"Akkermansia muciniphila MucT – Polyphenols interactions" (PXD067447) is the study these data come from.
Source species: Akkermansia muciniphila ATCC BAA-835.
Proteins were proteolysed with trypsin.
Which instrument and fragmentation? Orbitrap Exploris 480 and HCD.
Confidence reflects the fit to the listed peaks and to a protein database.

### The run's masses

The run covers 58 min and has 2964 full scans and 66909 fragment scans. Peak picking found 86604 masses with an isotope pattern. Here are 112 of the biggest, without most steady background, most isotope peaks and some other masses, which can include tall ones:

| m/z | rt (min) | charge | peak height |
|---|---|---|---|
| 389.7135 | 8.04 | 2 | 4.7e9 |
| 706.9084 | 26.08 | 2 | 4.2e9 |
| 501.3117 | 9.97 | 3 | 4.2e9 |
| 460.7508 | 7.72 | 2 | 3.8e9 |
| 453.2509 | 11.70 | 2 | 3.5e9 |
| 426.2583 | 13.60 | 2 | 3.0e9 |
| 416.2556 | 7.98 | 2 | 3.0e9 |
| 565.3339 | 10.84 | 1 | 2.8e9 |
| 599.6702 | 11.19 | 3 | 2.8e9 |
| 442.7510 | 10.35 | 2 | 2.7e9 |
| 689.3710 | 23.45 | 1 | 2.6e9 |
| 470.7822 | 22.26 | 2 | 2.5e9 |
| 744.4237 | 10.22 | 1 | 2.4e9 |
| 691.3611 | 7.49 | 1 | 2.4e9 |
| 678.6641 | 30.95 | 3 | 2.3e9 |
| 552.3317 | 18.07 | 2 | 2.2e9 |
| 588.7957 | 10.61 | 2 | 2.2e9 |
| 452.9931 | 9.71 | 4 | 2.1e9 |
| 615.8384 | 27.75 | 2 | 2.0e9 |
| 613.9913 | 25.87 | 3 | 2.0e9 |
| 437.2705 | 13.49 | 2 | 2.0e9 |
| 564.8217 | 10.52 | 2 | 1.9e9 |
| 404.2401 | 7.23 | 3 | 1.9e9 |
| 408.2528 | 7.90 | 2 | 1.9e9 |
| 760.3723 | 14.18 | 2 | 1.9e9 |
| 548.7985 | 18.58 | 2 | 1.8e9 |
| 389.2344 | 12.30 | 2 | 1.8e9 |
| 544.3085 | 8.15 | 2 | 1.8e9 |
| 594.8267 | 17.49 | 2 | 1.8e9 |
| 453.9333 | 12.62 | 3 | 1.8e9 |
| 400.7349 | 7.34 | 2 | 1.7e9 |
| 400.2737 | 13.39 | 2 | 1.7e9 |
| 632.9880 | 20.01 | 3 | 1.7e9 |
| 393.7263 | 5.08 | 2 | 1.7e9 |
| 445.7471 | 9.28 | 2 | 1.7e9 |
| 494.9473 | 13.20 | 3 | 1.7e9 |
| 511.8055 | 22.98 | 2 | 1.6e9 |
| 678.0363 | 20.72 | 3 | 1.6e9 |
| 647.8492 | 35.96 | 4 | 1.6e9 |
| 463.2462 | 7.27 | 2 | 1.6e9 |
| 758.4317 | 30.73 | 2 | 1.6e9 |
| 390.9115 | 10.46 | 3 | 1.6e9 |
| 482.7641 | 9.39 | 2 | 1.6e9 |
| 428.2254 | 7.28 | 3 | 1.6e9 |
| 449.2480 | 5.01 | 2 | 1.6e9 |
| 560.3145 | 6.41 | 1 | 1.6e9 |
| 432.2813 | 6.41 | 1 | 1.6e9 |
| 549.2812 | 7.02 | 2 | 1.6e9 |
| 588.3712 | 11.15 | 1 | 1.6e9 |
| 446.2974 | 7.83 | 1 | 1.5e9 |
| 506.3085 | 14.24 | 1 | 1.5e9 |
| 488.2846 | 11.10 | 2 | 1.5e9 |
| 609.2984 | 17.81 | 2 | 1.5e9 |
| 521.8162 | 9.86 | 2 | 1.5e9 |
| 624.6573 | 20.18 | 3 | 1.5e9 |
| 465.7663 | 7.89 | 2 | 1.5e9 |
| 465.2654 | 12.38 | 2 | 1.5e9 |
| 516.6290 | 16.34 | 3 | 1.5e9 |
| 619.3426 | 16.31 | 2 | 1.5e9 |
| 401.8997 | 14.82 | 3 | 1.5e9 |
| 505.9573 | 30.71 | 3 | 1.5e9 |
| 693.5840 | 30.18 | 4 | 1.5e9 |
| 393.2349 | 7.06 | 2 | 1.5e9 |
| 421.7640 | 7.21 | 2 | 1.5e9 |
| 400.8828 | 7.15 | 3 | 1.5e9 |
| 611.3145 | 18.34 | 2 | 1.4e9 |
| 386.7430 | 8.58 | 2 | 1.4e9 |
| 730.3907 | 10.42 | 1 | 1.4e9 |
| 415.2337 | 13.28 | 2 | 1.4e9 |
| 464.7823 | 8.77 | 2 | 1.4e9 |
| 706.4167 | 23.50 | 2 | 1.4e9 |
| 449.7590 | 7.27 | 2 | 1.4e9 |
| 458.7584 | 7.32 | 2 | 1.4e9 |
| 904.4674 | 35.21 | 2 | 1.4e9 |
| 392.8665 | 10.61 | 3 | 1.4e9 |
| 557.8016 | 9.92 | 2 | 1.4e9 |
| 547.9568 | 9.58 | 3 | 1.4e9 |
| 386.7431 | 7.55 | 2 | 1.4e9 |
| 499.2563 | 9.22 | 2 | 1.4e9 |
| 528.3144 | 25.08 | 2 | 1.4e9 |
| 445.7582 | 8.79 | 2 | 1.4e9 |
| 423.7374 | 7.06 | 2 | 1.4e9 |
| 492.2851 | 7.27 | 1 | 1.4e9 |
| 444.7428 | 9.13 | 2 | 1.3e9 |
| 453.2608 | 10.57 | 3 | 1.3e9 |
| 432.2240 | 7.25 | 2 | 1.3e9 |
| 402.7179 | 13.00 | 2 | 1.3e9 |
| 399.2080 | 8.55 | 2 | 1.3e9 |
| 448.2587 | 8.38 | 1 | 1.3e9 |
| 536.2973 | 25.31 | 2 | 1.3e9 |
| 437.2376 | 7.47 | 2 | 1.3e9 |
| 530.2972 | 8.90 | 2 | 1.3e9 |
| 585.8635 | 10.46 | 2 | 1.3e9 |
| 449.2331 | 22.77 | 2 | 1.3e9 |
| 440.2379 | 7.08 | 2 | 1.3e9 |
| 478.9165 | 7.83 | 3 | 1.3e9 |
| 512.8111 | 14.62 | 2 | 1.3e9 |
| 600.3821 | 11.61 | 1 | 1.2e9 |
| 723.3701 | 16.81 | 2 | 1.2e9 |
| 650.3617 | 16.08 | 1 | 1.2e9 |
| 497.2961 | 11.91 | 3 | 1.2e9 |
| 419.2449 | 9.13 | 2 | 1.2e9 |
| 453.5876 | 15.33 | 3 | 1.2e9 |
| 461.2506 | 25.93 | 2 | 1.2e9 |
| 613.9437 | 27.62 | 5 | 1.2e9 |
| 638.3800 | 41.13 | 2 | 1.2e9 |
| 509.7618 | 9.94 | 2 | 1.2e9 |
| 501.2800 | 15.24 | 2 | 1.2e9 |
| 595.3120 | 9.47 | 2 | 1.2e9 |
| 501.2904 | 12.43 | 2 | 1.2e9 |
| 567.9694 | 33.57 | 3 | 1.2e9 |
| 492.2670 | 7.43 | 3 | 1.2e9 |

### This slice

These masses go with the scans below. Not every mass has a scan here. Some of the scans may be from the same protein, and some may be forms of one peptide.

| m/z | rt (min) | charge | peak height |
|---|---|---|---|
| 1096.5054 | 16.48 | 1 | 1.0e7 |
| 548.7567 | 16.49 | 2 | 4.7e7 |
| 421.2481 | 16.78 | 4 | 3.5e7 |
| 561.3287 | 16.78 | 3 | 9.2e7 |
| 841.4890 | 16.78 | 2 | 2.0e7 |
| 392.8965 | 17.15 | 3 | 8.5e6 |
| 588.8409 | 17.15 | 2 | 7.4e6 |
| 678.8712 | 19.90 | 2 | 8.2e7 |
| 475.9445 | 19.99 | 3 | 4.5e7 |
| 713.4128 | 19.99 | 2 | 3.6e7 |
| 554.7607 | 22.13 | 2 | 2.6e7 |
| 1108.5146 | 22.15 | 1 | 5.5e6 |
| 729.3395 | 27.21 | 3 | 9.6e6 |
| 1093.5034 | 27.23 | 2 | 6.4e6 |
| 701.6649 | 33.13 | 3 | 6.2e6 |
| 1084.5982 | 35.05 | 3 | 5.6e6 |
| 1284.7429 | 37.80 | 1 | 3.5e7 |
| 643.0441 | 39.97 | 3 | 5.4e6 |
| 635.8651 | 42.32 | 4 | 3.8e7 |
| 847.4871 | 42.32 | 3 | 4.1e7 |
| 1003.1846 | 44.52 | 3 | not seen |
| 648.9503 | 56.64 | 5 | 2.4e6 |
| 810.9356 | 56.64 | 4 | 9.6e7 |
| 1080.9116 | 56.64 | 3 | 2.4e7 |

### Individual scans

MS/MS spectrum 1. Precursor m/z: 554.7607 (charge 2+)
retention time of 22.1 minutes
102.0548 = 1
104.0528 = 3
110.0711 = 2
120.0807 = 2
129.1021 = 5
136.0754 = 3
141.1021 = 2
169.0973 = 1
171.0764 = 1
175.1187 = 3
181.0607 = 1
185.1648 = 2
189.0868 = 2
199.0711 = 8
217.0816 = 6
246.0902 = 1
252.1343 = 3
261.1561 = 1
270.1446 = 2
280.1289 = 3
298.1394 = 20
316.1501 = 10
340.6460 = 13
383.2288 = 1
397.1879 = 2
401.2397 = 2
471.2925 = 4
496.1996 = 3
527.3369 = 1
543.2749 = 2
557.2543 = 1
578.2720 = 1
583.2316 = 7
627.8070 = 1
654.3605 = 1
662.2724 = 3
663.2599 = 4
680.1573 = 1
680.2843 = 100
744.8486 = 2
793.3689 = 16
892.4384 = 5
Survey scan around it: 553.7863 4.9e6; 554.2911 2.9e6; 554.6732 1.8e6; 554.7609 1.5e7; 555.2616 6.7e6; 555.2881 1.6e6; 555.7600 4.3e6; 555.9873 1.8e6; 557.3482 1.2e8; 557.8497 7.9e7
Leading candidate: ESVLPSSCMR - 0.99
Protein: Transketolase (Amuc_0530, B2UNZ8)
Marked peaks:
175.1187 y1
496.1996 y4
583.2316 y5
680.2843 y6
340.6460 y6^2+
793.3689 y7
397.1879 y7^2+
892.4384 y8
217.0816 b2
316.1501 b3
662.2724 y6-H2O
663.2599 y6-NH3
199.0711 b2-H2O
298.1394 b3-H2O
102.0548 a1
189.0868 a2
104.0528 Imm-M

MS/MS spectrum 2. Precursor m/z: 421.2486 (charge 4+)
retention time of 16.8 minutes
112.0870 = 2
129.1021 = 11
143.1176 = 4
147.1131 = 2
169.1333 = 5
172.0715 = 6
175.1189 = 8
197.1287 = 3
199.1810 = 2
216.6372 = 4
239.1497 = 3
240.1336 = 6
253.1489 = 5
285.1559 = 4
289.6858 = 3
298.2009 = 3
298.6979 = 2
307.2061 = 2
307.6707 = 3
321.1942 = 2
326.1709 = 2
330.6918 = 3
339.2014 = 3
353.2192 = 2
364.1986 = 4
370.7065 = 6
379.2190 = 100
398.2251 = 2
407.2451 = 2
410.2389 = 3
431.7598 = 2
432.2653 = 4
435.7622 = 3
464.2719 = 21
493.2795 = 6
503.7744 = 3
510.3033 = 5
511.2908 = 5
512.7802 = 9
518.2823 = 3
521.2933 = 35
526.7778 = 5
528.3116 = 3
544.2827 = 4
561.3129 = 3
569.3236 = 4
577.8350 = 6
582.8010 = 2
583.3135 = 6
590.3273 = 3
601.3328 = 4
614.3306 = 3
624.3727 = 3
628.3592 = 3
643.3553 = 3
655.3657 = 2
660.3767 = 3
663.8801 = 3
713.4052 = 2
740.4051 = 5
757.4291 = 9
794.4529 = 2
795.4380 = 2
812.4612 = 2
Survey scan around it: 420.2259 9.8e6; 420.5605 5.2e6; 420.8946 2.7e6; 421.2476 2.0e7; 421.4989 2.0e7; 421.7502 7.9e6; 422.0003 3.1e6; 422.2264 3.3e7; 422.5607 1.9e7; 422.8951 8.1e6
Leading candidate: QKVATLNGIPVETRR - 0.99
Protein: Transketolase (Amuc_0530, B2UNZ8)
Marked peaks:
175.1189 y1
432.2653 y3
216.6372 y3^2+
561.3129 y4
660.3767 y5
330.6918 y5^2+
757.4291 y6
379.2190 y6^2+
253.1489 y6^3+
435.7622 y7^2+
464.2719 y8^2+
521.2933 y9^2+
577.8350 y10^2+
628.3592 y11^2+
663.8801 y12^2+
713.4052 y13^2+
528.3116 b5
812.4612 b8
544.2827 y4-NH3
643.3553 y5-NH3
740.4051 y6-NH3
370.7065 y6-NH3^2+
512.7802 y9-NH3^2+
569.3236 y10-NH3^2+
655.3657 y12-NH3^2+
239.1497 b2-H2O
240.1336 b2-NH3
339.2014 b3-NH3
410.2389 b4-NH3
510.3033 b5-H2O
511.2908 b5-NH3
624.3727 b6-NH3
794.4529 b8-H2O
795.4380 b8-NH3
398.2251 b8-NH3^2+
169.1333 internal PV-CO
172.0715 internal NG
197.1287 internal PV
285.1559 internal LNG
326.1709 internal PVE
112.0870 Imm-R-NH3

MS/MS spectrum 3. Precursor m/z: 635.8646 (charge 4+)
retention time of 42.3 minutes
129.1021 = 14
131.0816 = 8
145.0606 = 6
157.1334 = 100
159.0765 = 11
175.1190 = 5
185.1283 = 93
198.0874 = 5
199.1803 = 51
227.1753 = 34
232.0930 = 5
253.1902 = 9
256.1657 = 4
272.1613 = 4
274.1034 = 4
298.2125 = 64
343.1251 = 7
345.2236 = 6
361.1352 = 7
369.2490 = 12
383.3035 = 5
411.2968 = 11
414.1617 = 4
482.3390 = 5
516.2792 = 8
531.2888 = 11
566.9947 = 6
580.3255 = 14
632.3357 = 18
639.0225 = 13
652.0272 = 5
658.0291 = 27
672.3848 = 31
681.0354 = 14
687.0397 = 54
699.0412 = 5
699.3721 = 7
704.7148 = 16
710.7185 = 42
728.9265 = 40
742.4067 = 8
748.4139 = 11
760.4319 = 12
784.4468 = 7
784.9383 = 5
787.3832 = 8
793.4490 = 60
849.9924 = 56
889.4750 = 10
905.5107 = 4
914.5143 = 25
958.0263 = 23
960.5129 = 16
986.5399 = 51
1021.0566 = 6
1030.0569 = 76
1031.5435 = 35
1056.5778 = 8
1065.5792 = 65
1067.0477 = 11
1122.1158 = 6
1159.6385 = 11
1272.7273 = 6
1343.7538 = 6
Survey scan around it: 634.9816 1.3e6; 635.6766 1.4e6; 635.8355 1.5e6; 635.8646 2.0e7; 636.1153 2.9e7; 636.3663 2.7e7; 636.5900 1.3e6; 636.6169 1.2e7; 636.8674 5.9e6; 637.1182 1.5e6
Leading candidate: AIILASGSELELALKAAEKTGEGIR - 0.99
Protein: Transketolase (Amuc_0530, B2UNZ8)
Marked peaks:
175.1190 y1
345.2236 y3
531.2888 y5
632.3357 y6
760.4319 y7
889.4750 y8
960.5129 y9
1031.5435 y10
516.2792 y10^2+
1159.6385 y11
580.3255 y11^2+
1272.7273 y12
1343.7538 y13
672.3848 y13^2+
728.9265 y14^2+
793.4490 y15^2+
849.9924 y16^2+
566.9947 y16^3+
914.5143 y17^2+
958.0263 y18^2+
639.0225 y18^3+
986.5399 y19^2+
658.0291 y19^3+
1030.0569 y20^2+
687.0397 y20^3+
1065.5792 y21^2+
710.7185 y21^3+
1122.1158 y22^2+
748.4139 y22^3+
185.1283 b2
298.2125 b3
411.2968 b4
482.3390 b5
784.4468 y15-H2O^2+
784.9383 y15-NH3^2+
905.5107 y17-H2O^2+
1021.0566 y20-H2O^2+
1056.5778 y21-H2O^2+
157.1334 a2
383.3035 a4
131.0816 internal AS-CO
145.0606 internal SG
159.0765 internal AS
199.1803 internal II-CO
227.1753 internal II
232.0930 internal SGS
272.1613 internal LAS
274.1034 internal GSE
361.1352 internal SGSE

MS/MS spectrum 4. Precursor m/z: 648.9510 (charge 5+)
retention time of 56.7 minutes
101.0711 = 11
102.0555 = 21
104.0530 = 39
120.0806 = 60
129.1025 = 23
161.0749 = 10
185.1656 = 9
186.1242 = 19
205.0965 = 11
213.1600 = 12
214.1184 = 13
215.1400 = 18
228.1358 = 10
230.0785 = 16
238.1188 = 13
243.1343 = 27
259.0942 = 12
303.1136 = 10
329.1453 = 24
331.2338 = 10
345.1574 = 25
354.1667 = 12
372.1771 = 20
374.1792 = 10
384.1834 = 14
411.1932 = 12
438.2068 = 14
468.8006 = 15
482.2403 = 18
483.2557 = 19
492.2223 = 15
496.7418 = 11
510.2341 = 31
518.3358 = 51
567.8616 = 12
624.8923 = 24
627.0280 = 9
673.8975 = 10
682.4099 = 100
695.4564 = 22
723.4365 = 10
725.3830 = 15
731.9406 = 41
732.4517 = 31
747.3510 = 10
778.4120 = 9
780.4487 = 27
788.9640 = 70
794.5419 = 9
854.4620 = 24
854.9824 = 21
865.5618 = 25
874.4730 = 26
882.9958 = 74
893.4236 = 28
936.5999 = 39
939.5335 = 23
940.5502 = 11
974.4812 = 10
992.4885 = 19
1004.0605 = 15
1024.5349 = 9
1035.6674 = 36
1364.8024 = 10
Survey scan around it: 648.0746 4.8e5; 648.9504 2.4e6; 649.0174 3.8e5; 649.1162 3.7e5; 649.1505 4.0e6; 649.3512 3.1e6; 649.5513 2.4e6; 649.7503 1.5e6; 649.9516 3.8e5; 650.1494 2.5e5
Leading candidate: FGFSAPGTQVLEELGMNVDNVVAAVHKVLAK - 0.99
Protein: Transketolase (Amuc_0530, B2UNZ8)
Marked peaks:
331.2338 y3
695.4564 y6
865.5618 y8
936.5999 y9
468.8006 y9^2+
1035.6674 y10
518.3358 y10^2+
624.8923 y12^2+
682.4099 y13^2+
731.9406 y14^2+
788.9640 y15^2+
882.9958 y17^2+
939.5335 y18^2+
1004.0605 y19^2+
205.0965 b2
510.2341 b5
893.4236 b9
992.4885 b10
129.1025 y1-H2O
673.8975 y13-NH3^2+
723.4365 y14-NH3^2+
780.4487 y15-NH3^2+
874.4730 y17-NH3^2+
492.2223 b5-H2O
747.3510 b8-H2O
974.4812 b10-H2O
482.2403 a5
185.1656 internal VL-CO
186.1242 internal NV-CO
213.1600 internal VL
214.1184 internal NV
215.1400 internal LE-CO
228.1358 internal QV
230.0785 internal DN
243.1343 internal LE
259.0942 internal EE
303.1136 internal GMN
329.1453 internal NVD
345.1574 internal MNV
354.1667 internal LEE-H2O
372.1771 internal LEE
483.2557 internal PGTQV
101.0711 Imm-Q
102.0555 Imm-E
104.0530 Imm-M
120.0806 Imm-F

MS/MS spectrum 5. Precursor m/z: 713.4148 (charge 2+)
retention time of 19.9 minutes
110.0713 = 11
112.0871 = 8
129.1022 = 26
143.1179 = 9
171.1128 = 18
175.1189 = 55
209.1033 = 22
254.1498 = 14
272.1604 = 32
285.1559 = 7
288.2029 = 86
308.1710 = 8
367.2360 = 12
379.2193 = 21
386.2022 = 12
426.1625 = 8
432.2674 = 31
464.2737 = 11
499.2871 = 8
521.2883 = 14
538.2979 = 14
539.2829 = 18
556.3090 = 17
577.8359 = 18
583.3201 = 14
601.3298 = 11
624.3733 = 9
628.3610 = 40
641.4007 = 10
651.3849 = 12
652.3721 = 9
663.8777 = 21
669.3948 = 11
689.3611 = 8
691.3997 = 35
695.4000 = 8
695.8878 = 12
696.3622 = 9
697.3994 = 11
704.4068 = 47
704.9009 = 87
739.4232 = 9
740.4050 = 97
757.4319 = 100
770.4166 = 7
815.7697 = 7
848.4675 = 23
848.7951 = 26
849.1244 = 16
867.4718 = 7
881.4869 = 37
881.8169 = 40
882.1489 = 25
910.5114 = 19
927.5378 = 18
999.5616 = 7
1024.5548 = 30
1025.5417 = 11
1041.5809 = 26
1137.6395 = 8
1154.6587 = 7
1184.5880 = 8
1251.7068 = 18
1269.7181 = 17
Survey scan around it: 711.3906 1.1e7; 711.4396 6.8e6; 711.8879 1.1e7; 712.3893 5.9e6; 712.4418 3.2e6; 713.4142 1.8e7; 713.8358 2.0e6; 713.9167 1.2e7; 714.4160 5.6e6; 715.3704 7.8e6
Against scan 2, the neutral mass is about 256.15 Da lighter. Shared peaks include that scan's y3, y6, y6^2+, y8^2+, y9^2+, y10^2+, y11^2+ and y12^2+. Moved by the same mass: scan 2's b5 to 272.1604 (b3 here), b8 to 556.3090 (b6 here).
Leading candidate: VATLNGIPVETRR - 0.99
Protein: Transketolase (Amuc_0530, B2UNZ8)
Marked peaks:
175.1189 y1
432.2674 y3
757.4319 y6
379.2193 y6^2+
927.5378 y8
464.2737 y8^2+
1041.5809 y9
521.2883 y9^2+
1154.6587 y10
577.8359 y10^2+
628.3610 y11^2+
663.8777 y12^2+
171.1128 b2
272.1604 b3
499.2871 b5
556.3090 b6
669.3948 b7
1251.7068 b12
739.4232 y6-H2O
740.4050 y6-NH3
910.5114 y8-NH3
1024.5548 y9-NH3
1137.6395 y10-NH3
254.1498 b3-H2O
367.2360 b4-H2O
538.2979 b6-H2O
539.2829 b6-NH3
651.3849 b7-H2O
652.3721 b7-NH3
143.1179 a2
641.4007 a7
704.4068 parent-H2O^2+
704.9009 parent-NH3^2+
285.1559 internal LNG
386.2022 internal TLNG
583.3201 internal PVETR
112.0871 Imm-R-NH3

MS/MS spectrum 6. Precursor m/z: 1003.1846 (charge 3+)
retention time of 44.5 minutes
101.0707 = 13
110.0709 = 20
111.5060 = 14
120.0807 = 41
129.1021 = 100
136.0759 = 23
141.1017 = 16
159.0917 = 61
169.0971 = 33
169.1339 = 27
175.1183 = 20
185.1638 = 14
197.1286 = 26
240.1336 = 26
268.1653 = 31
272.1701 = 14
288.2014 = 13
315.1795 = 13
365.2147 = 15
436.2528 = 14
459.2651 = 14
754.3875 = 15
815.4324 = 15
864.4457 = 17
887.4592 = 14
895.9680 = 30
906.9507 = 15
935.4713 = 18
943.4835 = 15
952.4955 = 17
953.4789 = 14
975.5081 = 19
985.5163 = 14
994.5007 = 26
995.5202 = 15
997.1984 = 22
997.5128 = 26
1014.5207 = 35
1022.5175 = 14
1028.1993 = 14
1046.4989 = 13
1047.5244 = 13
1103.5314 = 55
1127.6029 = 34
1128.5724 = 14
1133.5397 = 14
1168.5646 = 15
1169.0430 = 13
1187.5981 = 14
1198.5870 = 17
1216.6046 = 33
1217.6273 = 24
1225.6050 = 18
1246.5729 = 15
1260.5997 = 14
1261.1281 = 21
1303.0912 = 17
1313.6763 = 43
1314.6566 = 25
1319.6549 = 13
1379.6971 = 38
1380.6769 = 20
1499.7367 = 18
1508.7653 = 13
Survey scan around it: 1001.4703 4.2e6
Leading candidate: RVSVEAGVTDLWWKYLGCQGEAVGINR picked at isotope +1 - 0.90
Protein: Transketolase (Amuc_0530, B2UNZ8)
Marked peaks:
175.1183 y1
459.2651 y4
815.4324 y8
943.4835 y9
1046.4989 y10
1103.5314 y11
1216.6046 y12
1379.6971 y13
754.3875 y14^2+
1014.5207 b10
1127.6029 b11
1313.6763 b12
1499.7367 b13
895.9680 b15^2+
952.4955 b16^2+
1198.5870 y12-H2O
120.0807 b2-NH3^2+
997.5128 b10-NH3
887.4592 b15-NH3^2+
315.1795 internal WK
101.0707 Imm-Q
136.0759 Imm-Y
159.0917 Imm-W

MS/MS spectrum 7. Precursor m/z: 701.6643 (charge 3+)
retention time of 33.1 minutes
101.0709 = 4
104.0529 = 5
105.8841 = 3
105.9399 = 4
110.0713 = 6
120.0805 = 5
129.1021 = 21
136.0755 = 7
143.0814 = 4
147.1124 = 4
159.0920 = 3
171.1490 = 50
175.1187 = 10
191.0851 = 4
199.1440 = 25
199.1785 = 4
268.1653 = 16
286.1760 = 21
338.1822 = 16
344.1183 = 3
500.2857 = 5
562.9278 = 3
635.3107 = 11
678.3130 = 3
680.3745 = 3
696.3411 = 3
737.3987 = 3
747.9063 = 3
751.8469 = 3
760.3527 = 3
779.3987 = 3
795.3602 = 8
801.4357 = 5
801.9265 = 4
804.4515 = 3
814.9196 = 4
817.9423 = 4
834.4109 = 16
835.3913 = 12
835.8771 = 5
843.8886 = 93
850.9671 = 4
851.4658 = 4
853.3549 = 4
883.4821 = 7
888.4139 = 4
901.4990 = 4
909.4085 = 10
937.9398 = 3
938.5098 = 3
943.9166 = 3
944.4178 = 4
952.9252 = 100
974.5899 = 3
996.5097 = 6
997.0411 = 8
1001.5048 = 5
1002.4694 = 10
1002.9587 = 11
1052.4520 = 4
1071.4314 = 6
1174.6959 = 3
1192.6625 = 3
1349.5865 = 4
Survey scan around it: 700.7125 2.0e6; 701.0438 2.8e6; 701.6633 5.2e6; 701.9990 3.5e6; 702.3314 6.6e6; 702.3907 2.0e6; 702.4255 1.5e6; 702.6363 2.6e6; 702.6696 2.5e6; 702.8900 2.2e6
Leading candidate: VVSMPSFCRFDAQPAEYR - 0.99
Protein: Transketolase (Amuc_0530, B2UNZ8)
Marked peaks:
175.1187 y1
338.1822 y2
635.3107 y5
834.4109 y7
678.3130 y11^2+
751.8469 y12^2+
795.3602 y13^2+
843.8886 y14^2+
909.4085 y15^2+
952.9252 y16^2+
199.1440 b2
286.1760 b3
943.9166 y16-H2O^2+
944.4178 y16-NH3^2+
268.1653 b3-H2O
171.1490 a2
101.0709 Imm-Q
104.0529 Imm-M
120.0805 Imm-F
136.0755 Imm-Y

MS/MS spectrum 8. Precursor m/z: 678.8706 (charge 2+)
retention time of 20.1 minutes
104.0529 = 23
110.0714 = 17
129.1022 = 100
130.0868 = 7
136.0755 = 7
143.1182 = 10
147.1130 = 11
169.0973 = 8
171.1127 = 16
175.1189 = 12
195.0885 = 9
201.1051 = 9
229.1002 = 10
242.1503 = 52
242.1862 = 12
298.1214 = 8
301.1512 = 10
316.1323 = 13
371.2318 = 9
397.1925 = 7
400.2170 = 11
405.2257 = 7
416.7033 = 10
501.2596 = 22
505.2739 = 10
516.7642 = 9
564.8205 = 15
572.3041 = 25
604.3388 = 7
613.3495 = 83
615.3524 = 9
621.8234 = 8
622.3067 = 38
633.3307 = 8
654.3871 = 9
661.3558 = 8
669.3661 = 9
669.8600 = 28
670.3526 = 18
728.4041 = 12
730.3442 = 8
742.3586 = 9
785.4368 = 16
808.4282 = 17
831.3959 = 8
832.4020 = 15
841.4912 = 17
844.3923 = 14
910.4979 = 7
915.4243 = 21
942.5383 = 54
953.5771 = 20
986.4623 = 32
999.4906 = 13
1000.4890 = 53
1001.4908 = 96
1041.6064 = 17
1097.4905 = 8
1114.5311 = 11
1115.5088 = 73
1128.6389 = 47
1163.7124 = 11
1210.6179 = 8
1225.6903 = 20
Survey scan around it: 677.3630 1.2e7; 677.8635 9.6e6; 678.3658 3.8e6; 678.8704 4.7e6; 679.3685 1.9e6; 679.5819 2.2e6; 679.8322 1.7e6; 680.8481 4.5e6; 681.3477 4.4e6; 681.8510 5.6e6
Leading candidate: MPSVTLRPPSSGK - 0.99
Protein: Putative cell division protein ftsQ (ftsQ, D2N2G8)
Marked peaks:
147.1130 y1
572.3041 y6
728.4041 y7
841.4912 y8
942.5383 y9
1041.6064 y10
1128.6389 y11
564.8205 y11^2+
1225.6903 y12
613.3495 y12^2+
229.1002 b2
316.1323 b3
785.4368 b7
1210.6179 b12
129.1022 y1-H2O
130.0868 y1-NH3
604.3388 y12-H2O^2+
298.1214 b3-H2O
397.1925 b4-H2O
201.1051 a2
669.8600 parent-H2O^2+
670.3526 parent-NH3^2+
104.0529 Imm-M

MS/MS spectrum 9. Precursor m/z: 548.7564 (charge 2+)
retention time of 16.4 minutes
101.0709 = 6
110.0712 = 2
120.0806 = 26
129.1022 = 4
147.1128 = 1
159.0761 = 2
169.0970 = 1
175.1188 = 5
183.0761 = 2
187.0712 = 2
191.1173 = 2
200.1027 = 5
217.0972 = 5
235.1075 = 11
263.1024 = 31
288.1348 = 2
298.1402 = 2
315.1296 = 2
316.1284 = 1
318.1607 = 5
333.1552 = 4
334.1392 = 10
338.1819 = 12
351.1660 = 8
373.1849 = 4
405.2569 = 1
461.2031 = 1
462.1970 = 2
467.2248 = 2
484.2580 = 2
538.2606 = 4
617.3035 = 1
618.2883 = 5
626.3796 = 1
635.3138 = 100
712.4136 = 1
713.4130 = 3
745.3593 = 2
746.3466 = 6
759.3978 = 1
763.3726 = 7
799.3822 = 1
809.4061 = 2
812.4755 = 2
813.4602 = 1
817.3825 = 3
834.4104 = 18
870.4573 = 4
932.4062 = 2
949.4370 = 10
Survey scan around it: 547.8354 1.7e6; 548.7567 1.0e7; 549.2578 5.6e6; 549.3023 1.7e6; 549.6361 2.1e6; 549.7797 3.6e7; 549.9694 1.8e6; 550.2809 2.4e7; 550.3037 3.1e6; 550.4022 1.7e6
Against scan 7, the neutral mass is about 1006.47 Da lighter. The peaks in common include that scan's y1, y2, y5 and y7.
Leading candidate: FDAQPAEYR - 0.99
Protein: Transketolase (Amuc_0530, B2UNZ8)
Marked peaks:
175.1188 y1
338.1819 y2
467.2248 y3
538.2606 y4
635.3138 y5
318.1607 y5^2+
763.3726 y6
834.4104 y7
949.4370 y8
263.1024 b2
334.1392 b3
462.1970 b4
617.3035 y5-H2O
618.2883 y5-NH3
745.3593 y6-H2O
746.3466 y6-NH3
373.1849 y6-H2O^2+
817.3825 y7-NH3
932.4062 y8-NH3
316.1284 b3-H2O
235.1075 a2
159.0761 internal DA-CO
169.0970 internal PA
187.0712 internal DA
200.1027 internal AQ
298.1402 internal PAE
315.1296 internal DAQ
461.2031 internal PAEY
101.0709 Imm-Q
120.0806 Imm-F

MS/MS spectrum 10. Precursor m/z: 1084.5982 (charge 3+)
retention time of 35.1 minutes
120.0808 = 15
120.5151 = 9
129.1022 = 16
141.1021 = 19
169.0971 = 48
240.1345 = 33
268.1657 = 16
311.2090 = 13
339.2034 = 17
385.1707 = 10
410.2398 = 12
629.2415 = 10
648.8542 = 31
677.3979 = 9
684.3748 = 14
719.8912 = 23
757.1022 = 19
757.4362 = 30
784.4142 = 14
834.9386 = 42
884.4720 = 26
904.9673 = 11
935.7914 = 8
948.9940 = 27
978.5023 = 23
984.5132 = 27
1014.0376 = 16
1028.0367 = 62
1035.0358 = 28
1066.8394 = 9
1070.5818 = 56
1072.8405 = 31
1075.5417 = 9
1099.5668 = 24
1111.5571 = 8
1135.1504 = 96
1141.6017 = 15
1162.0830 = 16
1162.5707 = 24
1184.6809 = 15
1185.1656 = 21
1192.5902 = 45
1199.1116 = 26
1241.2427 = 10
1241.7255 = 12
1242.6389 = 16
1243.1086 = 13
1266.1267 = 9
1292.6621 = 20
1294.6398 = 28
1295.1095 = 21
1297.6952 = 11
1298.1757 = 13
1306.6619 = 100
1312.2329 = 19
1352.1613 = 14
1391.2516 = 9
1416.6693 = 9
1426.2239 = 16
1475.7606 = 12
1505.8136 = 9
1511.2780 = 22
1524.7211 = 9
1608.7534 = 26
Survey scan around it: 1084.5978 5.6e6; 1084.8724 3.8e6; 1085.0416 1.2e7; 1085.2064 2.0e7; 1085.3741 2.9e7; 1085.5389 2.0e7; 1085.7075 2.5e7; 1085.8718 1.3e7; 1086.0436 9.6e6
Leading candidate: none found

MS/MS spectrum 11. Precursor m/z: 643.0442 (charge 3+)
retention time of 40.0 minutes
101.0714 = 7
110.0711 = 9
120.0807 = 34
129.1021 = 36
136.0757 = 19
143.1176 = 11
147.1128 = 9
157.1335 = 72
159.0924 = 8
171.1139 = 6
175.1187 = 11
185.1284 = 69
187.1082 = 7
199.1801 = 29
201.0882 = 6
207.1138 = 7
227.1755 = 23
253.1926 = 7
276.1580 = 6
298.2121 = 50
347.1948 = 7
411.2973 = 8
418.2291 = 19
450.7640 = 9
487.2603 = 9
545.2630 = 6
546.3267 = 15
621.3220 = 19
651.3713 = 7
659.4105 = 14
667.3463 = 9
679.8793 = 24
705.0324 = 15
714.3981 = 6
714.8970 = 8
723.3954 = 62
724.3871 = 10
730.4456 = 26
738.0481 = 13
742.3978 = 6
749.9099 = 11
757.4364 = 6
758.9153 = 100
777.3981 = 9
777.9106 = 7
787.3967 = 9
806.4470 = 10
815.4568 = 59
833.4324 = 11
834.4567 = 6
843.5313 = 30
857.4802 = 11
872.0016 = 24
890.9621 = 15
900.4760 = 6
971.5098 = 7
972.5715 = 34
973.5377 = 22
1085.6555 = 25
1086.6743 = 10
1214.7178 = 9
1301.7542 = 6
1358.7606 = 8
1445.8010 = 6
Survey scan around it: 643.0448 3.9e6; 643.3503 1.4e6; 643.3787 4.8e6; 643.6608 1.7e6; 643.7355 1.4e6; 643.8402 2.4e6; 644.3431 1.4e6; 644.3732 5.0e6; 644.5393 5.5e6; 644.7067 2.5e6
Compared with scan 3, the neutral mass is about 613.32 Da lighter. Recurring here: scan 3's b2, b3 and b4. Moved by the same mass: that scan's y7 to 147.1128 (y1 here), y8 to 276.1580 (y2 here), y9 to 347.1948 (y3 here), y10 to 418.2291 (y4 here), y11 to 546.3267 (y5 here).
Leading candidate: AIILASGSELELALKAAEK - 0.99
Protein: Transketolase (Amuc_0530, B2UNZ8)
Marked peaks:
147.1128 y1
276.1580 y2
347.1948 y3
418.2291 y4
546.3267 y5
659.4105 y6
730.4456 y7
843.5313 y8
972.5715 y9
1085.6555 y10
1214.7178 y11
651.3713 y12^2+
1358.7606 y13
679.8793 y13^2+
1445.8010 y14
723.3954 y14^2+
758.9153 y15^2+
815.4568 y16^2+
872.0016 y17^2+
185.1284 b2
298.2121 b3
411.2973 b4
129.1021 y1-H2O
714.3981 y14-H2O^2+
749.9099 y15-H2O^2+
806.4470 y16-H2O^2+
157.1335 a2
199.1801 internal II-CO
201.0882 internal AE
227.1755 internal II
714.8970 y14-H2O^2+ isotope

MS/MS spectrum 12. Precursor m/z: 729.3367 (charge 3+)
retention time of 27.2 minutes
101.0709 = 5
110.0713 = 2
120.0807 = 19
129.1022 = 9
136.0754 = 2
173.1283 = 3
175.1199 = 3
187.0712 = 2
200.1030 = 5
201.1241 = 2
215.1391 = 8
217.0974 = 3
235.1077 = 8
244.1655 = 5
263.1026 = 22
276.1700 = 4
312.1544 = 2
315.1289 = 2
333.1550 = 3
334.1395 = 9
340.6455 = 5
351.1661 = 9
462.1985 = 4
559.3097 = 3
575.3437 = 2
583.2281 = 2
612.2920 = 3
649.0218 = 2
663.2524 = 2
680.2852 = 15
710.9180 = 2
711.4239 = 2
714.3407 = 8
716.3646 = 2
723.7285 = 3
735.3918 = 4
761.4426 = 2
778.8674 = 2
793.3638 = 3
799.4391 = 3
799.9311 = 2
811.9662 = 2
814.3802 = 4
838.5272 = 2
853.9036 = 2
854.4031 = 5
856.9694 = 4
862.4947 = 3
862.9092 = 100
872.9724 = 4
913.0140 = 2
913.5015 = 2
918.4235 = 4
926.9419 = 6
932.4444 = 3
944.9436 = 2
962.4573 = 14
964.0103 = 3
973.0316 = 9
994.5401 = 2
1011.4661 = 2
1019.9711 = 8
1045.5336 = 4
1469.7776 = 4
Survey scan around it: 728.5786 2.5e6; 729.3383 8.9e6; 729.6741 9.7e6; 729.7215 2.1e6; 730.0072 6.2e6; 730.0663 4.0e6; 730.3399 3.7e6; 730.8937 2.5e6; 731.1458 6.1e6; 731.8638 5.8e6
Relative to scan 1, the neutral mass is about 1077.48 Da heavier. The peaks in common include scan 1's y1, y5, y6, y6^2+ and y7.
Leading candidate: FDAQPAEYRESVLPSSCMR - 0.99
Protein: Transketolase (Amuc_0530, B2UNZ8)
Marked peaks:
175.1199 y1
583.2281 y5
680.2852 y6
340.6455 y6^2+
793.3638 y7
714.3407 y12^2+
778.8674 y13^2+
814.3802 y14^2+
862.9092 y15^2+
926.9419 y16^2+
962.4573 y17^2+
1019.9711 y18^2+
263.1026 b2
334.1395 b3
462.1985 b4
663.2524 y6-NH3
853.9036 y15-H2O^2+
854.4031 y15-NH3^2+
918.4235 y16-NH3^2+
1011.4661 y18-NH3^2+
235.1077 a2
187.0712 internal DA
200.1030 internal AQ
315.1289 internal DAQ
101.0709 Imm-Q
120.0807 Imm-F
136.0754 Imm-Y

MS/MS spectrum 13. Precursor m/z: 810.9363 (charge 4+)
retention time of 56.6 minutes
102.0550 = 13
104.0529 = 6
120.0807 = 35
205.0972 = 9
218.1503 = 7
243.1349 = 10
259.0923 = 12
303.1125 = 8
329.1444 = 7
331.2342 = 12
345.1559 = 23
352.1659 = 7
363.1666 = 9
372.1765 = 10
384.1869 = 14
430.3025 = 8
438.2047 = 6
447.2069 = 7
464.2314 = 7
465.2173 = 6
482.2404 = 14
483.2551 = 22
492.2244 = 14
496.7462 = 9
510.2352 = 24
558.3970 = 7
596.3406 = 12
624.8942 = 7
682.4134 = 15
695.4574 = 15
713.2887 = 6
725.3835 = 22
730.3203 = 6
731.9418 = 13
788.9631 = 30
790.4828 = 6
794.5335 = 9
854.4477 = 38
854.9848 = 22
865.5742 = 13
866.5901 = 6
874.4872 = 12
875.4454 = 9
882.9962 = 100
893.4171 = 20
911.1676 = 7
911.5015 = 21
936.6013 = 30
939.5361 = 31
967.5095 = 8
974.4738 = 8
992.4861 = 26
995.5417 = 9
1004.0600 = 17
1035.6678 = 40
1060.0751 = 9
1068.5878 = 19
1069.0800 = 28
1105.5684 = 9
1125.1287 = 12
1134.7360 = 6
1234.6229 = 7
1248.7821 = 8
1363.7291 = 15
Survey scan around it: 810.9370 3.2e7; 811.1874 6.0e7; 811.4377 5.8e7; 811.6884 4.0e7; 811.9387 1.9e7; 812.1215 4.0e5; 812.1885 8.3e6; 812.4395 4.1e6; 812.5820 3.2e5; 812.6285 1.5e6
Same neutral mass as scan 4, in a different charge state and at about the same time. Shared peaks include scan 4's y10, y12^2+, y13^2+, y14^2+, y15^2+, y17^2+, y18^2+ and y19^2+.
Leading candidate: FGFSAPGTQVLEELGMNVDNVVAAVHKVLAK - 0.99
Protein: Transketolase (Amuc_0530, B2UNZ8)
Marked peaks:
218.1503 y2
331.2342 y3
430.3025 y4
558.3970 y5
695.4574 y6
794.5335 y7
936.6013 y9
1035.6678 y10
1134.7360 y11
1248.7821 y12
624.8942 y12^2+
682.4134 y13^2+
731.9418 y14^2+
788.9631 y15^2+
882.9962 y17^2+
939.5361 y18^2+
1004.0600 y19^2+
1068.5878 y20^2+
1125.1287 y21^2+
911.1676 y26^3+
205.0972 b2
352.1659 b3
510.2352 b5
893.4171 b9
992.4861 b10
1105.5684 b11
1234.6229 b12
874.4872 y17-NH3^2+
995.5417 y19-NH3^2+
1060.0751 y20-NH3^2+
492.2244 b5-H2O
974.4738 b10-H2O
482.2404 a5
243.1349 internal LE
259.0923 internal EE
303.1125 internal GMN
329.1444 internal NVD
363.1666 internal GFSA
372.1765 internal LEE
384.1869 internal PGTQ
483.2551 internal PGTQV
596.3406 internal PGTQVL
102.0550 Imm-E
104.0529 Imm-M
120.0807 Imm-F
911.5015 y26^3+ isotope
1069.0800 y20^2+ isotope

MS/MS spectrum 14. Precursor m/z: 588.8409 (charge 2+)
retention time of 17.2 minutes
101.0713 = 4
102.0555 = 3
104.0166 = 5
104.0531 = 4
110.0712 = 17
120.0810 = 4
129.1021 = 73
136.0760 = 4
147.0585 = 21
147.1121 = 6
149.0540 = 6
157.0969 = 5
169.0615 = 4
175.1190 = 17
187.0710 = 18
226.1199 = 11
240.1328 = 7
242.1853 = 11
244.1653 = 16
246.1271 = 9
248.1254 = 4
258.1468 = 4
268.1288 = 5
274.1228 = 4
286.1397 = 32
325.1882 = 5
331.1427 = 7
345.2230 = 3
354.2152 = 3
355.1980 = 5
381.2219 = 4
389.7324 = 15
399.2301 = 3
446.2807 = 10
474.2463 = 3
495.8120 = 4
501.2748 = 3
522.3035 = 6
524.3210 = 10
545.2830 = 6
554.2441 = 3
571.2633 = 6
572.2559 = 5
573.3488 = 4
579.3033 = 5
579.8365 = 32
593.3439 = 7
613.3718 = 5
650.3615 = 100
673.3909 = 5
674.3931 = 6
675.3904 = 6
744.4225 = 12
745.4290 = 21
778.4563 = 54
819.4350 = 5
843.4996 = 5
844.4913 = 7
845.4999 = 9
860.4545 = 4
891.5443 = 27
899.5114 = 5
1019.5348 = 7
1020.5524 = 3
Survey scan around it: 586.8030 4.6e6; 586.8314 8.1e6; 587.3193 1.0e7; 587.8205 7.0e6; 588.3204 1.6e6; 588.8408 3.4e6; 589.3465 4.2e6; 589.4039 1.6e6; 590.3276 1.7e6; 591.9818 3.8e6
Leading candidate: EGVLKGAYIAR - 0.99
Protein: Transketolase (Amuc_0530, B2UNZ8)
Marked peaks:
175.1190 y1
522.3035 y4
593.3439 y5
650.3615 y6
778.4563 y7
389.7324 y7^2+
891.5443 y8
446.2807 y8^2+
495.8120 y9^2+
524.3210 y10^2+
187.0710 b2
286.1397 b3
399.2301 b4
381.2219 y7-NH3^2+
169.0615 b2-H2O
268.1288 b3-H2O
102.0555 a1
258.1468 a3
579.8365 parent-H2O^2+
129.1021 internal GV-CO
157.0969 internal GV
242.1853 internal LK
136.0760 Imm-Y

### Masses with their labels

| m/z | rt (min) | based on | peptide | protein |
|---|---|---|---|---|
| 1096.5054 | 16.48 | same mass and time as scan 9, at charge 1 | FDAQPAEYR | Transketolase (B2UNZ8) |
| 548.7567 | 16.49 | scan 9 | FDAQPAEYR | Transketolase (B2UNZ8) |
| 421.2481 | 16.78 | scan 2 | QKVATLNGIPVETRR | Transketolase (B2UNZ8) |
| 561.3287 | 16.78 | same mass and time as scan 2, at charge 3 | QKVATLNGIPVETRR | Transketolase (B2UNZ8) |
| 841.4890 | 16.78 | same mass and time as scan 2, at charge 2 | QKVATLNGIPVETRR | Transketolase (B2UNZ8) |
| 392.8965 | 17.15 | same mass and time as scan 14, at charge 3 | EGVLKGAYIAR | Transketolase (B2UNZ8) |
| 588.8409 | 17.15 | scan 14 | EGVLKGAYIAR | Transketolase (B2UNZ8) |
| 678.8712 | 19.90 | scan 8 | MPSVTLRPPSSGK | ftsQ |
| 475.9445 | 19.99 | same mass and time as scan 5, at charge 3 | VATLNGIPVETRR | Transketolase (B2UNZ8) |
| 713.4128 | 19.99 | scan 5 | VATLNGIPVETRR | Transketolase (B2UNZ8) |
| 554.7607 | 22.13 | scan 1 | ESVLPSSCMR | Transketolase (B2UNZ8) |
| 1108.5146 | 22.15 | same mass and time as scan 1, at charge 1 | ESVLPSSCMR | Transketolase (B2UNZ8) |
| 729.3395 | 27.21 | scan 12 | FDAQPAEYRESVLPSSCMR | Transketolase (B2UNZ8) |
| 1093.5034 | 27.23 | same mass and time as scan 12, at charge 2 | FDAQPAEYRESVLPSSCMR | Transketolase (B2UNZ8) |
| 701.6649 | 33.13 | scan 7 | VVSMPSFCRFDAQPAEYR | Transketolase (B2UNZ8) |
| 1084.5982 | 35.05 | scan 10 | not assigned | - |
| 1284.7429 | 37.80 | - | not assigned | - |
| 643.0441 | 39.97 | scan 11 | AIILASGSELELALKAAEK | Transketolase (B2UNZ8) |
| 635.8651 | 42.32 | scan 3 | AIILASGSELELALKAAEKTGEGIR | Transketolase (B2UNZ8) |
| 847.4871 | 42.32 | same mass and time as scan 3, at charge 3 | AIILASGSELELALKAAEKTGEGIR | Transketolase (B2UNZ8) |
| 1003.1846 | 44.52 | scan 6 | RVSVEAGVTDLWWKYLGCQGEAVGINR picked at isotope +1 | Transketolase (B2UNZ8) |
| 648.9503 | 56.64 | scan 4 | FGFSAPGTQVLEELGMNVDNVVAAVHKVLAK | Transketolase (B2UNZ8) |
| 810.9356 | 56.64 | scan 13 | FGFSAPGTQVLEELGMNVDNVVAAVHKVLAK | Transketolase (B2UNZ8) |
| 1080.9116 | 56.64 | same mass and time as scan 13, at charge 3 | FGFSAPGTQVLEELGMNVDNVVAAVHKVLAK | Transketolase (B2UNZ8) |

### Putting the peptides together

- Scans 1, 2, 3, 4, 5, 6, 7, 9, 11, 12, 13 and 14: 11 peptides of Transketolase (Amuc_0530, B2UNZ8). These scans cover residues 534-559 and 567-677 of its 677 residues.